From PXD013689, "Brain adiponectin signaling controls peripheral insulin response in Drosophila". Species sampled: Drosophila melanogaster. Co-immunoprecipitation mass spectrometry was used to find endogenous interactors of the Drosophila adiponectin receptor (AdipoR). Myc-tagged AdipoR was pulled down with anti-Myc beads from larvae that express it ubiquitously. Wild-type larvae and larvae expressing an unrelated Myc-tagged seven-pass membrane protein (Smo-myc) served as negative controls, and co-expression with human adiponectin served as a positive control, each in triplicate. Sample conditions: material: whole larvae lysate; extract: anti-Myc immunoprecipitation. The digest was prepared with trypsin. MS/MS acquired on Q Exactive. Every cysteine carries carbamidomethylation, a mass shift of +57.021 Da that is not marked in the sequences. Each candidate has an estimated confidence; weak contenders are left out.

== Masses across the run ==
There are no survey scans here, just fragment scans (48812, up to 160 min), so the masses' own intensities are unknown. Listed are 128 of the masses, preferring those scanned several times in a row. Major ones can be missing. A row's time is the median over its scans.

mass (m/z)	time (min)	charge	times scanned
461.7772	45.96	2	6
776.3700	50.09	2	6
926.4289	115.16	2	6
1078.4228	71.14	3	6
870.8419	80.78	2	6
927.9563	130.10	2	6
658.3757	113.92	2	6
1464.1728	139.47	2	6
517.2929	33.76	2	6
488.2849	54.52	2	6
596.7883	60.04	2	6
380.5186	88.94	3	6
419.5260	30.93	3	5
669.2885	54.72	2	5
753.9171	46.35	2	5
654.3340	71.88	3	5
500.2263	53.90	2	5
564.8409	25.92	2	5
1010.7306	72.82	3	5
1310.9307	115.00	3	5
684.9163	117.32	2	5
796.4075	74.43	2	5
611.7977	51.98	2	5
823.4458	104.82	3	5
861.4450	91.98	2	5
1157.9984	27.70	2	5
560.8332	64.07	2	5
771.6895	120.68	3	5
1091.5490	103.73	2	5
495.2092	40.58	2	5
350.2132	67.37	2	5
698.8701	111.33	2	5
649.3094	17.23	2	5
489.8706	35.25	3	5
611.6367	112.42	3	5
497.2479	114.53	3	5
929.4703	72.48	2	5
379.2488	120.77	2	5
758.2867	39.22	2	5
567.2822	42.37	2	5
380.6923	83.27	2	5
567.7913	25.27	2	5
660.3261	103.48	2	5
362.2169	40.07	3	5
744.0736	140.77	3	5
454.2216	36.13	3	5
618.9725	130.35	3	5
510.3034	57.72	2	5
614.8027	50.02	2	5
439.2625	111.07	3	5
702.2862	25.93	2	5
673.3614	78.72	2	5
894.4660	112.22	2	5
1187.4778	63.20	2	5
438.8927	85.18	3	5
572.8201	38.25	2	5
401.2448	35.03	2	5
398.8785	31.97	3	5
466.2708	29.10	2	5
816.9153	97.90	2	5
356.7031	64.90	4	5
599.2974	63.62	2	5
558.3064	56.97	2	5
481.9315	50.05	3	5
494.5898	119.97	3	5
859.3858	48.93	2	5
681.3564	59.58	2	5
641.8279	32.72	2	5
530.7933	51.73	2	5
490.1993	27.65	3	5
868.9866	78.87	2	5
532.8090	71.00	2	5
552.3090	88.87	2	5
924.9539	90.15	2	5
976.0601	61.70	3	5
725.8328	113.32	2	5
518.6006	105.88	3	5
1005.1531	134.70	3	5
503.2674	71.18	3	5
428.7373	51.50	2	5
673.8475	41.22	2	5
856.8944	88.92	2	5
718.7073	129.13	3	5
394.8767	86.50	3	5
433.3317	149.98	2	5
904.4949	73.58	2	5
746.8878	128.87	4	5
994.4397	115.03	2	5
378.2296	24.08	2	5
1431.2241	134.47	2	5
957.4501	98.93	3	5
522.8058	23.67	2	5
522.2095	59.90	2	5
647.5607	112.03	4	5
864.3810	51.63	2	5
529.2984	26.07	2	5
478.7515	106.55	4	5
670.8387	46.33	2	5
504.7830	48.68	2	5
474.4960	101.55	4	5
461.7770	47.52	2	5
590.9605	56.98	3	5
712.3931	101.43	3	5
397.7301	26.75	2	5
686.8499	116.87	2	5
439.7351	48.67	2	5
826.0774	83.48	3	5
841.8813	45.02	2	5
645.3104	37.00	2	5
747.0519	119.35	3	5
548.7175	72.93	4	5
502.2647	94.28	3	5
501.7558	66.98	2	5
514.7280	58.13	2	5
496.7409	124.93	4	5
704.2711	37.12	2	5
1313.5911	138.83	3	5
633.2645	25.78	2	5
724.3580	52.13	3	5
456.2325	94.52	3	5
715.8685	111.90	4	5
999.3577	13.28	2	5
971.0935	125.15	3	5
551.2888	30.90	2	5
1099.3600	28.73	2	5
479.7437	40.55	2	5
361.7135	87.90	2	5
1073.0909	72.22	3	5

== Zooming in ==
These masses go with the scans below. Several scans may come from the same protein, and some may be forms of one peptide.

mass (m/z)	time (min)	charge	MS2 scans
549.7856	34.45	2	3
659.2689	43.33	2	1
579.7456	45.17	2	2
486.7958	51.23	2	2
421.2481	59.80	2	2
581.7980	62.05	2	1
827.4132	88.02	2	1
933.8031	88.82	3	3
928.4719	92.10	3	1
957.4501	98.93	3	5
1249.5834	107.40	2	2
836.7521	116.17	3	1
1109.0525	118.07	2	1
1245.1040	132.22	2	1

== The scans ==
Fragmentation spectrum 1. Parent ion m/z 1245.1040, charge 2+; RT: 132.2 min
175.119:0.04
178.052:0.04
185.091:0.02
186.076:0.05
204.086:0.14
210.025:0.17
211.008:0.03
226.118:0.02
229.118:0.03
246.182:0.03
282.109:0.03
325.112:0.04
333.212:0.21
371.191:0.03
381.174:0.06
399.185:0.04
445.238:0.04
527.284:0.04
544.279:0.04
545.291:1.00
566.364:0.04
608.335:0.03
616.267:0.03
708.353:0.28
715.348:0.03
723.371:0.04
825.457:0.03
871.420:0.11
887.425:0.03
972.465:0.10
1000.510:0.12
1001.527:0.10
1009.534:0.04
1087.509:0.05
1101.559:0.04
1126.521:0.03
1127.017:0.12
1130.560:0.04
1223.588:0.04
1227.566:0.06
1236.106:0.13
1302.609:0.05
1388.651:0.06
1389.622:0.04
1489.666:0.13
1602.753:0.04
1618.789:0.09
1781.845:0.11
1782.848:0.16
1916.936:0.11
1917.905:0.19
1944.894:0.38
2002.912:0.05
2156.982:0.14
What each peak is:
  246.182 y_2
  333.212 y_3
  545.291 y_5
  708.353 y_6
  871.420 y_7
  972.465 y_8
  1618.789 b_15
  1781.845 b_16
  1944.894 b_17
  2156.982 b_19
  527.284 y_5-H2O
  1236.106 prec-H2O^2+
  399.185 int. PDSV
  1782.848 b_16 isotope
Suggested sequence: RLE[-18.0106]WVATISDGGSYTYYPDSVK
Chance of being right: 10%
Not ruled out: RLEWVAT[-18.0106]ISDGGSYTYYPDSVK (10%); RLEWVATISD[-18.0106]GGSYTYYPDSVK (5%); RLEWVATIS[-18.0106]DGGSYTYYPDSVK (5%)

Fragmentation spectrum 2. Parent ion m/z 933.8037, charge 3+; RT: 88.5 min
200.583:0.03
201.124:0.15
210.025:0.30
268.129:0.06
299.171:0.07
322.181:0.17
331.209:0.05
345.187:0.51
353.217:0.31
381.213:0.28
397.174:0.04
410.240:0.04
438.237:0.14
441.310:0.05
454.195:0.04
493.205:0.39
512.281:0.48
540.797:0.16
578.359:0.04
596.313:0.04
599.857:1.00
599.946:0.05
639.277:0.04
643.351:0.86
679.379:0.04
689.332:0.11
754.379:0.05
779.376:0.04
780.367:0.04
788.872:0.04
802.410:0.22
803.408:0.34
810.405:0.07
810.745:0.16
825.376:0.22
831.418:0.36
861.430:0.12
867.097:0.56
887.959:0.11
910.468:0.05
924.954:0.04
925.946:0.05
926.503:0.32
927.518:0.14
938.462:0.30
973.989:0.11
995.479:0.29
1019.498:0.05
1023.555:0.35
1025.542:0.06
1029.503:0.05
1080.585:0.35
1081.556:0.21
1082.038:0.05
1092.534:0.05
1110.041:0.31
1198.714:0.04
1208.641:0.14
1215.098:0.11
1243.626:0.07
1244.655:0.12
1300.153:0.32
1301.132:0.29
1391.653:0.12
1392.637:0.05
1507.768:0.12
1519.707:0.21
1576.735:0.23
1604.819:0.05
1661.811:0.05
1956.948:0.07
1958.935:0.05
What each peak is:
  345.187 y_3
  643.351 y_6
  322.181 y_6^2+
  926.503 y_9
  1023.555 y_10
  512.281 y_10^2+
  1080.585 y_11
  540.797 y_11^2+
  1208.641 y_12
  1507.768 y_15
  754.379 y_15^2+
  1604.819 y_16
  1661.811 y_17
  831.418 y_17^2+
  887.959 y_18^2+
  973.989 y_20^2+
  1110.041 y_23^2+
  1215.098 y_25^2+
  1243.626 y_26^2+
  1300.153 y_27^2+
  867.097 y_27^3+
  201.124 b_2
  910.468 b_10
  596.313 y_12-NH3^2+
  689.332 y_14-NH3^2+
  1029.503 y_21-NH3^2+
  268.129 int. P[+15.9949]GP
  299.171 int. P[+15.9949]GK
  381.213 int. LP[+15.9949]GP
  397.174 int. PP[+15.9949]GE
  438.237 int. P[+15.9949]GPIG
Suggested sequence: SLP[+15.9949]GPIGSQGDIGPP[+15.9949]GEQGPP[+15.9949]GLP[+15.9949]GKP[+15.9949]GR
Chance of being right: 75%

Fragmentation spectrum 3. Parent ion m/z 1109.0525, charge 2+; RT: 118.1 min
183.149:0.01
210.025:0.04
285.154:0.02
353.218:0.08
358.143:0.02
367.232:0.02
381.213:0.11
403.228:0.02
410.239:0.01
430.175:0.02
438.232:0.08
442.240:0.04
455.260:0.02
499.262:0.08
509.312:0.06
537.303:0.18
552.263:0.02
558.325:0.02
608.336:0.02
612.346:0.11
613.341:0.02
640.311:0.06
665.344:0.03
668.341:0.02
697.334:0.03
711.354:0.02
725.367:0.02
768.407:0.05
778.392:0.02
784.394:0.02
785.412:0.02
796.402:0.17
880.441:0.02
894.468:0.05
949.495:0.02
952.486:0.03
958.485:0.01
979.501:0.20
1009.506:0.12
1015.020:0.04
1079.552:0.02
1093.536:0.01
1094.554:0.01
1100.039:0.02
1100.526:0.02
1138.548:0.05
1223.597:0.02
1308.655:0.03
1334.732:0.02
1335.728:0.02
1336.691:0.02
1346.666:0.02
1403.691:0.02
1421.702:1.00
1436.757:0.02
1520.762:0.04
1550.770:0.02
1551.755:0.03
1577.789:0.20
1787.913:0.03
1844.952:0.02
What each peak is:
  442.240 y_4
  499.262 y_5
  612.346 y_6
  784.394 y_8
  952.486 y_10
  1009.506 y_11
  1138.548 y_12
  1308.655 y_14
  1421.702 y_15
  711.354 y_15^2+
  1520.762 y_16
  1577.789 y_17
  1787.913 y_19
  894.468 y_19^2+
  1844.952 y_20
  979.501 y_21^2+
  1015.020 y_22^2+
  430.175 b_5
  640.311 b_7
  697.334 b_8
  796.402 b_9
  1079.552 b_12
  1403.691 y_15-H2O
  778.392 b_9-H2O
  768.407 a_9
  1100.039 prec-H2O^2+
  367.232 int. PIGV
  381.213 int. P[+15.9949]GPI
  438.232 int. P[+15.9949]GPIG
  537.303 int. P[+15.9949]GPIGV
Suggested sequence: MGAP[+15.9949]GPIGVP[+15.9949]GLEGPAGDIGPP[+15.9949]GR
Chance of being right: 70%

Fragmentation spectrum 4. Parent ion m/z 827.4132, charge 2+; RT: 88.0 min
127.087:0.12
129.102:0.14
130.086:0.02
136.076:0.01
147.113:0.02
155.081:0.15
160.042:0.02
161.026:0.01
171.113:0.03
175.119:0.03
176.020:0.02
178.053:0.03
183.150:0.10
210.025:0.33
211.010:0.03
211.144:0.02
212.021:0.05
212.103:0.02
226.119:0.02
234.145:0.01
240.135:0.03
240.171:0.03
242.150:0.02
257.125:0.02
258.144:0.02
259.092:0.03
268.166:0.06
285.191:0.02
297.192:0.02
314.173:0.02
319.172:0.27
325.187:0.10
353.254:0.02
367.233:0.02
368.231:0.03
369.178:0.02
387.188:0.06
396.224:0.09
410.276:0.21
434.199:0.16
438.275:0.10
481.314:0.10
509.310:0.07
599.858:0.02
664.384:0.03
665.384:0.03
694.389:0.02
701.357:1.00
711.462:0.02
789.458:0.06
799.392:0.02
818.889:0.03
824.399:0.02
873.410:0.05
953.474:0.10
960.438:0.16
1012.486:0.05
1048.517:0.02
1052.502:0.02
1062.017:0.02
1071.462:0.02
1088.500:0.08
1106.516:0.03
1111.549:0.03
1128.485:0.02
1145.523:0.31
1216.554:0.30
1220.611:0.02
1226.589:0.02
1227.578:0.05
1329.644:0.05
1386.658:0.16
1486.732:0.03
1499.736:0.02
What each peak is:
  175.119 y_1
  319.172 y_3
  434.199 y_4
  701.357 y_7
  873.410 y_9
  960.438 y_10
  1088.500 y_11
  1145.523 y_12
  1216.554 y_13
  1329.644 y_14
  1386.658 y_15
  1499.736 y_16
  155.081 b_2
  268.166 b_3
  325.187 b_4
  438.275 b_5
  509.310 b_6
  694.389 b_8
  953.474 b_11
  1220.611 b_14
  1071.462 y_11-NH3
  1128.485 y_12-NH3
  127.087 a_2
  240.171 a_3
  297.192 a_4
  410.276 a_5
  481.314 a_6
  818.889 prec-NH3^2+
  171.113 int. IG
  183.150 int. PI-CO
  211.144 int. PI
  242.150 int. GLA
  257.125 int. AGQ
Suggested sequence: GPIGLAGQSGDPGLN[+0.9840]GSR
Chance of being right: 99%

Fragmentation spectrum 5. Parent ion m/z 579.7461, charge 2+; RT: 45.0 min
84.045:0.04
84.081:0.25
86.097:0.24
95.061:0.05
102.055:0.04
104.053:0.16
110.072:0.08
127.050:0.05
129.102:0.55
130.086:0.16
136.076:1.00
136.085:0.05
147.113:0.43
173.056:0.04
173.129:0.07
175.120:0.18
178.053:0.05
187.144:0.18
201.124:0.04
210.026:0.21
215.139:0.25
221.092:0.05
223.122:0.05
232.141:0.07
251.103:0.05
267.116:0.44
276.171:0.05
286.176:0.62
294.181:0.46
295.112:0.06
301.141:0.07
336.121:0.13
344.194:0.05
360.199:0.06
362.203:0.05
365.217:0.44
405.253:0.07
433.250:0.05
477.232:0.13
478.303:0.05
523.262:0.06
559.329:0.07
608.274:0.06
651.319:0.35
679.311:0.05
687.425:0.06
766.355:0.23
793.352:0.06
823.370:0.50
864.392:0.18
What each peak is:
  175.120 y_1
  232.141 y_2
  360.199 y_3
  523.262 y_4
  651.319 y_6
  766.355 y_7
  823.370 y_8
  173.056 b_2
  336.121 b_3
  84.045 Imm-Q-NH3
  136.076 Imm-Y
Suggested sequence: GDYGDAGYQGR
Chance of being right: 99%

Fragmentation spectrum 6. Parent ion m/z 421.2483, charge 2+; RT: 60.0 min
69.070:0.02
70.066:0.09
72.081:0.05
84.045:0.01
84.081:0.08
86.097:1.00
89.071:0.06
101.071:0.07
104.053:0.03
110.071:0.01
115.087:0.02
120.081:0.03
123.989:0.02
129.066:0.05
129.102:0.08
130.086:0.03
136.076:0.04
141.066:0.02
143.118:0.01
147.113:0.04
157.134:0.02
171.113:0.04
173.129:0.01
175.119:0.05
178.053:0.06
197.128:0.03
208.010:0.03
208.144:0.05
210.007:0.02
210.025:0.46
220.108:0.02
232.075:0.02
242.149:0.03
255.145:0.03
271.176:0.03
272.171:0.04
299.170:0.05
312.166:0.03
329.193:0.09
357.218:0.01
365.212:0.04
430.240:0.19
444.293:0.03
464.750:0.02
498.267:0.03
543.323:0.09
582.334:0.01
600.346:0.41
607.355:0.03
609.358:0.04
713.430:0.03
What each peak is:
  175.119 y_1
  272.171 y_2
  329.193 y_3
  430.240 y_4
  543.323 y_5
  600.346 y_6
  713.430 y_7
  357.218 y_7^2+
  129.066 b_2
  242.149 b_3
  299.170 b_4
  255.145 y_2-NH3
  312.166 y_3-NH3
  582.334 y_6-H2O
  101.071 a_2
  271.176 a_4
  143.118 int. IG-CO
  171.113 int. IG
  70.066 Imm-P
  86.097 Imm-L/I
Suggested sequence: GAIGLTGPR
Chance of being right: 99%

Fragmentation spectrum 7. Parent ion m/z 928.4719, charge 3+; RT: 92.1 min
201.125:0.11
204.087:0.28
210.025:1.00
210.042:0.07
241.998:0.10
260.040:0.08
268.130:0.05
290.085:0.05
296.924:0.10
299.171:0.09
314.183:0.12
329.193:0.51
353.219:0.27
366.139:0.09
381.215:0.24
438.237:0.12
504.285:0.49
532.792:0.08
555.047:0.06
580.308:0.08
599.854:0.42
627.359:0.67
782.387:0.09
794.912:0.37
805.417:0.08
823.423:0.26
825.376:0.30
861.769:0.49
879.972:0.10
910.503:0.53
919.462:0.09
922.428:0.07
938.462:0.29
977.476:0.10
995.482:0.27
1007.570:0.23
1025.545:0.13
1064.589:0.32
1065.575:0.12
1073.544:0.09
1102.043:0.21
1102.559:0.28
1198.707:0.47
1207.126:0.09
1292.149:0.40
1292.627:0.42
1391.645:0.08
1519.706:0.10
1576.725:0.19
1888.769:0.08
What each peak is:
  329.193 y_3
  627.359 y_6
  314.183 y_6^2+
  910.503 y_9
  1007.570 y_10
  504.285 y_10^2+
  1064.589 y_11
  532.792 y_11^2+
  794.912 y_16^2+
  823.423 y_17^2+
  879.972 y_18^2+
  1073.544 y_22^2+
  1102.043 y_23^2+
  1207.126 y_25^2+
  1292.149 y_27^2+
  861.769 y_27^3+
  201.125 b_2
  268.130 int. P[+15.9949]GP
  299.171 int. P[+15.9949]GK
  381.215 int. LP[+15.9949]GP
  438.237 int. P[+15.9949]GPIG
Suggested sequence: SLP[+15.9949]GPIGSQGDIGPP[+15.9949]GEQGPP[+15.9949]GLP[+15.9949]GKPGR
Chance of being right: 35%

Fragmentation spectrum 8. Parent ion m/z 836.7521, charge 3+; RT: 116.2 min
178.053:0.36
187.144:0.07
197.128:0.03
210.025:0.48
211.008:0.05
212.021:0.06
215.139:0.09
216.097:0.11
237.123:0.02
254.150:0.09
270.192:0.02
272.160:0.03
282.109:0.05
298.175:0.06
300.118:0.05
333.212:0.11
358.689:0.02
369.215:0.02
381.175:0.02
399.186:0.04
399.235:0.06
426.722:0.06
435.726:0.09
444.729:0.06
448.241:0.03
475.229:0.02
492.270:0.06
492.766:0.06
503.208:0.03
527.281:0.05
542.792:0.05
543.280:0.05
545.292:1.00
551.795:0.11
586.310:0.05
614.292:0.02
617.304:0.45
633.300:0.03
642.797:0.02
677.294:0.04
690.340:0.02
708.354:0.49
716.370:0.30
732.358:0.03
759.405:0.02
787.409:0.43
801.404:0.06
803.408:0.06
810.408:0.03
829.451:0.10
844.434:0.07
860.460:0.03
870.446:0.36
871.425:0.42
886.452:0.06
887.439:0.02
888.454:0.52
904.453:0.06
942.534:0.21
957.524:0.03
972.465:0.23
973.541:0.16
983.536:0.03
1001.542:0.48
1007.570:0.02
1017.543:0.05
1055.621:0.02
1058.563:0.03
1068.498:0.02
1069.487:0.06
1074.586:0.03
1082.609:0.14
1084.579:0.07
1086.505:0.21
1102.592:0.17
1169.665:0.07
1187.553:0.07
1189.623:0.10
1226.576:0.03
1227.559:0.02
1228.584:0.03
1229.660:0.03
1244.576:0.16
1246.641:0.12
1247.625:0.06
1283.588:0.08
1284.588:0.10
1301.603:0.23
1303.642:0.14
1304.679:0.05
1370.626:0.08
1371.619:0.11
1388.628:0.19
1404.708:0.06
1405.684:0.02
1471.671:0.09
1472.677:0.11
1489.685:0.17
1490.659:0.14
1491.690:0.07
What each peak is:
  333.212 y_3
  448.241 y_4
  545.292 y_5
  708.354 y_6
  871.425 y_7
  972.465 y_8
  270.192 b_2
  399.235 b_3
  586.310 b_10^2+
  527.281 y_5-H2O
  690.340 y_6-H2O
  254.150 int. VAT-H2O
  272.160 int. VAT
  282.109 int. PDS-H2O
  300.118 int. PDS
  399.186 int. PDSV
Suggested sequence: RLEWVATISDGGSYTYYPDSVK via the M+1 peak
Chance of being right: 80%

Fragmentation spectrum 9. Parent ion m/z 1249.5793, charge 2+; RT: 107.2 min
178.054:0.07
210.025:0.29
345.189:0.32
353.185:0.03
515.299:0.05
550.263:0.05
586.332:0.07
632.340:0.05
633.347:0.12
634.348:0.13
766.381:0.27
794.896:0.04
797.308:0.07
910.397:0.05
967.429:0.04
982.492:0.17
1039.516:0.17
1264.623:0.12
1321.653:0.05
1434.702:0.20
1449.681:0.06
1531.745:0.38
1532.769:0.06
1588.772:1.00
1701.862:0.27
What each peak is:
  345.189 y_3
  515.299 y_5
  586.332 y_6
  982.492 y_10
  1039.516 y_11
  1264.623 y_13
  1321.653 y_14
  1434.702 y_15
  1531.745 y_16
  766.381 y_16^2+
  1588.772 y_17
  794.896 y_17^2+
  1701.862 y_18
  797.308 b_8
  910.397 b_9
  967.429 b_10
  550.263 int. PP[+15.9949]GPQG
Suggested sequence: GEAGDYGFIGPP[+15.9949]GPQGPP[+15.9949]GEAGLP[+15.9949]GR
Chance of being right: 35%

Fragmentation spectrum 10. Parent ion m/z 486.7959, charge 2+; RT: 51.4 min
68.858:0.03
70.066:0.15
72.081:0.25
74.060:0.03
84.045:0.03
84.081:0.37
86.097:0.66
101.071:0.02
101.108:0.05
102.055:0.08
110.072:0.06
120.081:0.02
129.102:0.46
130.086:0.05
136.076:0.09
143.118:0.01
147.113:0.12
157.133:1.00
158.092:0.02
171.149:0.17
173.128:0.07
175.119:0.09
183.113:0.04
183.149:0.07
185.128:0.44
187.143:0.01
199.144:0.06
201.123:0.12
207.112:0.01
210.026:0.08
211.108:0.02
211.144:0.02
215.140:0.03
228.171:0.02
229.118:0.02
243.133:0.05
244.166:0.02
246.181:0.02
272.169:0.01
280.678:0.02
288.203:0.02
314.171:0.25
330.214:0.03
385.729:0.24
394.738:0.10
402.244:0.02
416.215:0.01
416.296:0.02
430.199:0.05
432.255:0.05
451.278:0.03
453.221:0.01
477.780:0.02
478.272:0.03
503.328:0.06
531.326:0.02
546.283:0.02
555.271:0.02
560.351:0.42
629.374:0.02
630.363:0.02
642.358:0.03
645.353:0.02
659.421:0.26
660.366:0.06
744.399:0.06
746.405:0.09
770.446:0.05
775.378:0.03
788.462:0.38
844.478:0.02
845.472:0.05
What each peak is:
  147.113 y_1
  416.296 y_3
  503.328 y_4
  560.351 y_5
  280.678 y_5^2+
  659.421 y_6
  330.214 y_6^2+
  788.462 y_7
  394.738 y_7^2+
  451.278 y_8^2+
  185.128 b_2
  314.171 b_3
  129.102 y_1-H2O
  130.086 y_1-NH3
  272.169 y_5-NH3^2+
  770.446 y_7-H2O
  385.729 y_7-H2O^2+
  157.133 a_2
  173.128 int. SL-CO
  183.113 int. SL-H2O
  201.123 int. SL
  211.108 int. EV-H2O
  215.140 int. IE-CO
  229.118 int. EV
  243.133 int. IE
  72.081 Imm-V
  84.045 Imm-E-H2O
  84.081 Imm-K-NH3
  86.097 Imm-L/I
  101.108 Imm-K
  102.055 Imm-E
Suggested sequence: AIEVGSLRK
Chance of being right: 99%

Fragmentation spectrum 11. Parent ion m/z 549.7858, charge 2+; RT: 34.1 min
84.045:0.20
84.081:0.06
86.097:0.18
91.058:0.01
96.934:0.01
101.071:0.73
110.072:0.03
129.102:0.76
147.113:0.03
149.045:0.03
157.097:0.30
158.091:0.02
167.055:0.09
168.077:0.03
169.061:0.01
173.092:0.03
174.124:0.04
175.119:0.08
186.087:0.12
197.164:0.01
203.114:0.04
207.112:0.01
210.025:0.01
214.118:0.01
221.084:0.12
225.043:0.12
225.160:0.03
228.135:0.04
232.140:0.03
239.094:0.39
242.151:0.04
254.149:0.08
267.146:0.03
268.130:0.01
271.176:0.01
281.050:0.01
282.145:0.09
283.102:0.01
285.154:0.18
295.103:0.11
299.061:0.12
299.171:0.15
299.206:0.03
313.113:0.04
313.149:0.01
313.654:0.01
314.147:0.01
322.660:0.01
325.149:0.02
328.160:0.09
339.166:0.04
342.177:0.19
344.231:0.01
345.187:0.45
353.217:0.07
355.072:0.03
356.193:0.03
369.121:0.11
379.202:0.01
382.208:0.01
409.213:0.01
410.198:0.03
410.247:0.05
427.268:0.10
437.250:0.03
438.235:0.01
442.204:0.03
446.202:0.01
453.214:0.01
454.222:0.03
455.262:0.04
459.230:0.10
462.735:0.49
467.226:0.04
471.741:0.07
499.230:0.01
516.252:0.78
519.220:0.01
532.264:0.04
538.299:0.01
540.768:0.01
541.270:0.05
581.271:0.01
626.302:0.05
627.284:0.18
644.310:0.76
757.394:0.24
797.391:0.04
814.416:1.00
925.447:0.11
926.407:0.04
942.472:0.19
What each peak is:
  175.119 y_1
  232.140 y_2
  345.187 y_3
  459.230 y_4
  516.252 y_5
  644.310 y_6
  322.660 y_6^2+
  757.394 y_7
  379.202 y_7^2+
  814.416 y_8
  942.472 y_9
  471.741 y_9^2+
  157.097 b_2
  285.154 b_3
  342.177 b_4
  455.262 b_5
  158.091 y_1-NH3
  328.160 y_3-NH3
  442.204 y_4-NH3
  499.230 y_5-NH3
  627.284 y_6-NH3
  314.147 y_6-NH3^2+
  797.391 y_8-NH3
  925.447 y_9-NH3
  267.146 b_3-H2O
  268.130 b_3-NH3
  325.149 b_4-NH3
  437.250 b_5-H2O
  438.235 b_5-NH3
  129.102 a_2
  427.268 a_5
  541.270 prec-NH3^2+
  186.087 int. QG
  228.135 int. VQ
  242.151 int. LQ
  299.171 int. QGL
  356.193 int. GLQG
  84.045 Imm-Q-NH3
  86.097 Imm-L/I
  101.071 Imm-Q
Suggested sequence: GVQGLQGNP[+15.9949]GR
Chance of being right: 90%

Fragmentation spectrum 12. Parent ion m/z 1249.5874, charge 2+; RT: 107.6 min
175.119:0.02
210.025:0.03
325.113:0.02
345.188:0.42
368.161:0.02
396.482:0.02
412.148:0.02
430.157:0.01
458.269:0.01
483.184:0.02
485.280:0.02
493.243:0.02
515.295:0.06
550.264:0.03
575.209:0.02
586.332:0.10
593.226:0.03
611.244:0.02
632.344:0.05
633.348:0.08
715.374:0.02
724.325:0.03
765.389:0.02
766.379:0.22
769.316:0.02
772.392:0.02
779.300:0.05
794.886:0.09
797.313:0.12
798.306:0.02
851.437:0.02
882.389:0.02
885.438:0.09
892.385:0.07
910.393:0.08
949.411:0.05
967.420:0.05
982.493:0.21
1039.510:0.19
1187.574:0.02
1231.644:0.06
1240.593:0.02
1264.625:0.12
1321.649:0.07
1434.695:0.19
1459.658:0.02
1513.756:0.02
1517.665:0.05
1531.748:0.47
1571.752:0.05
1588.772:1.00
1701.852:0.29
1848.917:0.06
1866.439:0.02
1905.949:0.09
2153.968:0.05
What each peak is:
  175.119 y_1
  345.188 y_3
  458.269 y_4
  515.295 y_5
  586.332 y_6
  715.374 y_7
  772.392 y_8
  885.438 y_9
  982.493 y_10
  1039.510 y_11
  1264.625 y_13
  1321.649 y_14
  1434.695 y_15
  1531.748 y_16
  766.379 y_16^2+
  1588.772 y_17
  794.886 y_17^2+
  1701.852 y_18
  851.437 y_18^2+
  1848.917 y_19
  1905.949 y_20
  430.157 b_5
  593.226 b_6
  797.313 b_8
  910.393 b_9
  967.420 b_10
  1459.658 b_15
  2153.968 b_23
  1513.756 y_16-H2O
  1571.752 y_17-NH3
  412.148 b_5-H2O
  575.209 b_6-H2O
  779.300 b_8-H2O
  892.385 b_9-H2O
  949.411 b_10-H2O
  769.316 a_8
  1240.593 prec-H2O^2+
  368.161 int. YGF
  483.184 int. DYGF
  493.243 int. PP[+15.9949]GPQ
  550.264 int. PP[+15.9949]GPQG
Suggested sequence: GEAGDYGFIGPP[+15.9949]GPQGPP[+15.9949]GEAGLP[+15.9949]GR
Chance of being right: 75%

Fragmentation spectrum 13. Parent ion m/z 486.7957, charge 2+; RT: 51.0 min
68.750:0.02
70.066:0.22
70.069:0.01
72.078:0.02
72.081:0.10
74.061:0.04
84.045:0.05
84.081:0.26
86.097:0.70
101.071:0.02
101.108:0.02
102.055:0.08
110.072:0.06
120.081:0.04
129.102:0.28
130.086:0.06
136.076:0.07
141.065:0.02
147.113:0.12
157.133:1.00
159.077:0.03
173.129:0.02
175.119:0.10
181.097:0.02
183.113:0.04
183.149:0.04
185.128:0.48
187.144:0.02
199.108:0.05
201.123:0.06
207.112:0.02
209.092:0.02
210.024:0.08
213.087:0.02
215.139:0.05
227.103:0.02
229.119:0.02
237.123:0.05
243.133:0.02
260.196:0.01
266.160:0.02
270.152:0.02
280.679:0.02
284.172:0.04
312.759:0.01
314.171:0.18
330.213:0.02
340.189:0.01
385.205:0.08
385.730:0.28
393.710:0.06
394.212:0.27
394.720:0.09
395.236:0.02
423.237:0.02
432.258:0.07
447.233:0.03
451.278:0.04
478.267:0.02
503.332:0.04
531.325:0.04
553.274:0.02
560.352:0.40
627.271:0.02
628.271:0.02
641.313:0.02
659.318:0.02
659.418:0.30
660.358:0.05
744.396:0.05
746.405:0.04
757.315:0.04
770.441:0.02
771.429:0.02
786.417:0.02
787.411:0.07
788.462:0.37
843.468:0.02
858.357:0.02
Same precursor as scan 10 and at about the same time. Shared peaks include that scan's y_1, y_4, y_5, y_5^2+, y_6, y_6^2+, y_7 and y_8^2+.
What each peak is:
  147.113 y_1
  503.332 y_4
  560.352 y_5
  280.679 y_5^2+
  659.418 y_6
  330.213 y_6^2+
  788.462 y_7
  451.278 y_8^2+
  185.128 b_2
  314.171 b_3
  129.102 y_1-H2O
  130.086 y_1-NH3
  771.429 y_7-NH3
  385.730 y_7-H2O^2+
  157.133 a_2
  173.129 int. SL-CO
  183.113 int. SL-H2O
  201.123 int. SL
  215.139 int. IE-CO
  229.119 int. EV
  243.133 int. IE
  72.081 Imm-V
  84.045 Imm-E-H2O
  84.081 Imm-K-NH3
  86.097 Imm-L/I
  101.108 Imm-K
  102.055 Imm-E
Suggested sequence: AIEVGSLRK
Chance of being right: 98%

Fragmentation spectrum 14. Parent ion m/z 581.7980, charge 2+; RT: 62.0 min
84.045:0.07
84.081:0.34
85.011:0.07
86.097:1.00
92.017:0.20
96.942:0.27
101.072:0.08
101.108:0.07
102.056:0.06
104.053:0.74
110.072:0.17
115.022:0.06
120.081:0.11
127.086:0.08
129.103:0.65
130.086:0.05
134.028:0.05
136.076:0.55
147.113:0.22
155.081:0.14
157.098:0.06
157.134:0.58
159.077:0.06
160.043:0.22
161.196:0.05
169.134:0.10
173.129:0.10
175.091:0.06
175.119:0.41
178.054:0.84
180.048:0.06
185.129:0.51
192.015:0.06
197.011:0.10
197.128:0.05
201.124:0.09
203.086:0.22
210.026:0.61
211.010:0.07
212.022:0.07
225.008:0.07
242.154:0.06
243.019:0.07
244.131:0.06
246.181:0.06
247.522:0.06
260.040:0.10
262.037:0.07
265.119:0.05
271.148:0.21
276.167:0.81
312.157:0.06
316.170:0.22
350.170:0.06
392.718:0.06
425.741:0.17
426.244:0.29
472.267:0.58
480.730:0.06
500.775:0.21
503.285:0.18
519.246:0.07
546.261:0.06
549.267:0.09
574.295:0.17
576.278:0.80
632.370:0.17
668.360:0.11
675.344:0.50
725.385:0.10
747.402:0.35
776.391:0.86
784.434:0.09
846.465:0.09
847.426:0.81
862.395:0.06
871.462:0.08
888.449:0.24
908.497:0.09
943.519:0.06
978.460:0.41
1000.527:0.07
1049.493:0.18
What each peak is:
  175.119 y_1
  519.246 y_4
  576.278 y_5
  675.344 y_6
  776.391 y_7
  847.426 y_8
  978.460 y_9
  1049.493 y_10
  185.129 b_2
  316.170 b_3
  480.730 y_9-H2O^2+
  157.134 a_2
  84.045 Imm-E-H2O
  86.097 Imm-L/I
  102.056 Imm-E
  104.053 Imm-M
Suggested sequence: LAMATVGTNER
Chance of being right: 99%
Probably mixed in: YGPVDKLDTR/2 at m/z 582.31, with y_2 276.167, y_5 632.370, y_6 747.402, y_7 846.465, b_8 888.449, y_8 943.519

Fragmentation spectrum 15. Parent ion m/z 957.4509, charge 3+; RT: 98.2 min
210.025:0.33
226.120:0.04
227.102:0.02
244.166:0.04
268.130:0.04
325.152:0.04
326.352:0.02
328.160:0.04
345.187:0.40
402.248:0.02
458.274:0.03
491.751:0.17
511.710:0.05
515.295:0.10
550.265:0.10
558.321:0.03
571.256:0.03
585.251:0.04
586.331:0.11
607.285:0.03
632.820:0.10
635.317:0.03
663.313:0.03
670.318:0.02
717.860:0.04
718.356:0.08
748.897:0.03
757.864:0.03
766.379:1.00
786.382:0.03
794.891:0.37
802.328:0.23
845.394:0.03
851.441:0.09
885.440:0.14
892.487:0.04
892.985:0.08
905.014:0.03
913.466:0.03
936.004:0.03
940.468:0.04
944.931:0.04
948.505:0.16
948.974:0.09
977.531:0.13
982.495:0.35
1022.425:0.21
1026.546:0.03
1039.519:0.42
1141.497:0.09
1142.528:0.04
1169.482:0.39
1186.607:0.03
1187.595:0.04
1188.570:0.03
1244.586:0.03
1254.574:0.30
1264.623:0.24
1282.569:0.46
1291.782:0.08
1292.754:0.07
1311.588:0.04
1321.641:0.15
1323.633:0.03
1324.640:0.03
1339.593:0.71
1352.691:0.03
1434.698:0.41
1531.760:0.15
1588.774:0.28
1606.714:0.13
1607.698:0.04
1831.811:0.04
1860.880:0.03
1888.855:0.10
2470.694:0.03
What each peak is:
  345.187 y_3
  458.274 y_4
  515.295 y_5
  586.331 y_6
  885.440 y_9
  982.495 y_10
  491.751 y_10^2+
  1039.519 y_11
  1264.623 y_13
  632.820 y_13^2+
  1321.641 y_14
  1434.698 y_15
  717.860 y_15^2+
  1531.760 y_16
  766.379 y_16^2+
  1588.774 y_17
  794.891 y_17^2+
  851.441 y_18^2+
  802.328 b_8
  1022.425 b_10
  511.710 b_10^2+
  1169.482 b_11
  585.251 b_11^2+
  1282.569 b_12
  1339.593 b_13
  1606.714 b_16
  1831.811 b_18
  1888.855 b_19
  944.931 b_19^2+
  328.160 y_3-NH3
  757.864 y_16-NH3^2+
  786.382 y_17-NH3^2+
  1254.574 b_26-H2O^2+
  1311.588 b_27-NH3^2+
  1141.497 a_11
  226.120 int. PQ
  268.130 int. GPP[+15.9949]
  325.152 int. GPP[+15.9949]G
  550.265 int. PP[+15.9949]GPQG
Suggested sequence: SERGEAGDYGFIGPP[+15.9949]GPQGPP[+15.9949]GEAGLP[+15.9949]GR
Chance of being right: 75%

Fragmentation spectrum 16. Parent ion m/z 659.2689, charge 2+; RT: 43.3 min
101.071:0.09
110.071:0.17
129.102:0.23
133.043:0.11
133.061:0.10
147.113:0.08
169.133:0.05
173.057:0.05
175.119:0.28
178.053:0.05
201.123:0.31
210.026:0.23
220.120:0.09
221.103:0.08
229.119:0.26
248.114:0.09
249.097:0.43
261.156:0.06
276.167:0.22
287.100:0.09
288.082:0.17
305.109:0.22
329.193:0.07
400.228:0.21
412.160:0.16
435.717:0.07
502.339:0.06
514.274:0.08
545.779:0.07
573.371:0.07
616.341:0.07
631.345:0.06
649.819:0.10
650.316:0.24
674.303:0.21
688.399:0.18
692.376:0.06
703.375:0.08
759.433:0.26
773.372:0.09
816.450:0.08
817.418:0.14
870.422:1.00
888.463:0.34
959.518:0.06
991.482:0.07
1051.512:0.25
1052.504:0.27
What each peak is:
  175.119 y_1
  329.193 y_3
  400.228 y_4
  514.274 y_5
  674.303 y_6
  773.372 y_7
  870.422 y_8
  435.717 y_8^2+
  173.057 b_2
  288.082 b_3
  133.043 Imm-C(cam)
Suggested sequence: GDDCPVCNAGPR
Chance of being right: 99%

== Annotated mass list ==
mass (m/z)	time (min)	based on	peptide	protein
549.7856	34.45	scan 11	GVQGLQGNP[+15.9949]GR	vkg
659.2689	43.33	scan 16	GDDCPVCNAGPR	vkg
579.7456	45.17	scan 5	GDYGDAGYQGR	vkg
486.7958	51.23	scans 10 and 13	AIEVGSLRK	vkg
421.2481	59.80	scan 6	GAIGLTGPR	vkg
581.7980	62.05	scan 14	LAMATVGTNER	numb
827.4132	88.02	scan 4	GPIGLAGQSGDPGLN[+0.9840]GSR	vkg
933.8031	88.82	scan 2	SLP[+15.9949]GPIGSQGDIGPP[+15.9949]GEQGPP[+15.9949]GLP[+15.9949]GKP[+15.9949]GR (uncertain)	vkg, if the peptide is right
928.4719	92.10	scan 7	SLP[+15.9949]GPIGSQGDIGPP[+15.9949]GEQGPP[+15.9949]GLP[+15.9949]GKPGR (only a guess)	vkg, if the peptide is right
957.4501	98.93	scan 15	SERGEAGDYGFIGPP[+15.9949]GPQGPP[+15.9949]GEAGLP[+15.9949]GR (uncertain)	vkg, if the peptide is right
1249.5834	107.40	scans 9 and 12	GEAGDYGFIGPP[+15.9949]GPQGPP[+15.9949]GEAGLP[+15.9949]GR (uncertain)	vkg, if the peptide is right
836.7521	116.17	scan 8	RLEWVATISDGGSYTYYPDSVK via the M+1 peak (uncertain)	-
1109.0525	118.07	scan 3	MGAP[+15.9949]GPIGVP[+15.9949]GLEGPAGDIGPP[+15.9949]GR (uncertain)	vkg, if the peptide is right
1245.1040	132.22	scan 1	RLE[-18.0106]WVATISDGGSYTYYPDSVK (only a guess)	-

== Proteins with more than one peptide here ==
- Scans 4, 5, 6, 10, 11, 13 and 16: 6 peptides of Viking, isoform A (vkg, Q9VMV5). These scans cover residues 388-405, 525-536, 555-574, 602-610 and 650-660 of its 1940 residues. Scans 2, 3, 7, 9, 12 and 15 may belong here too.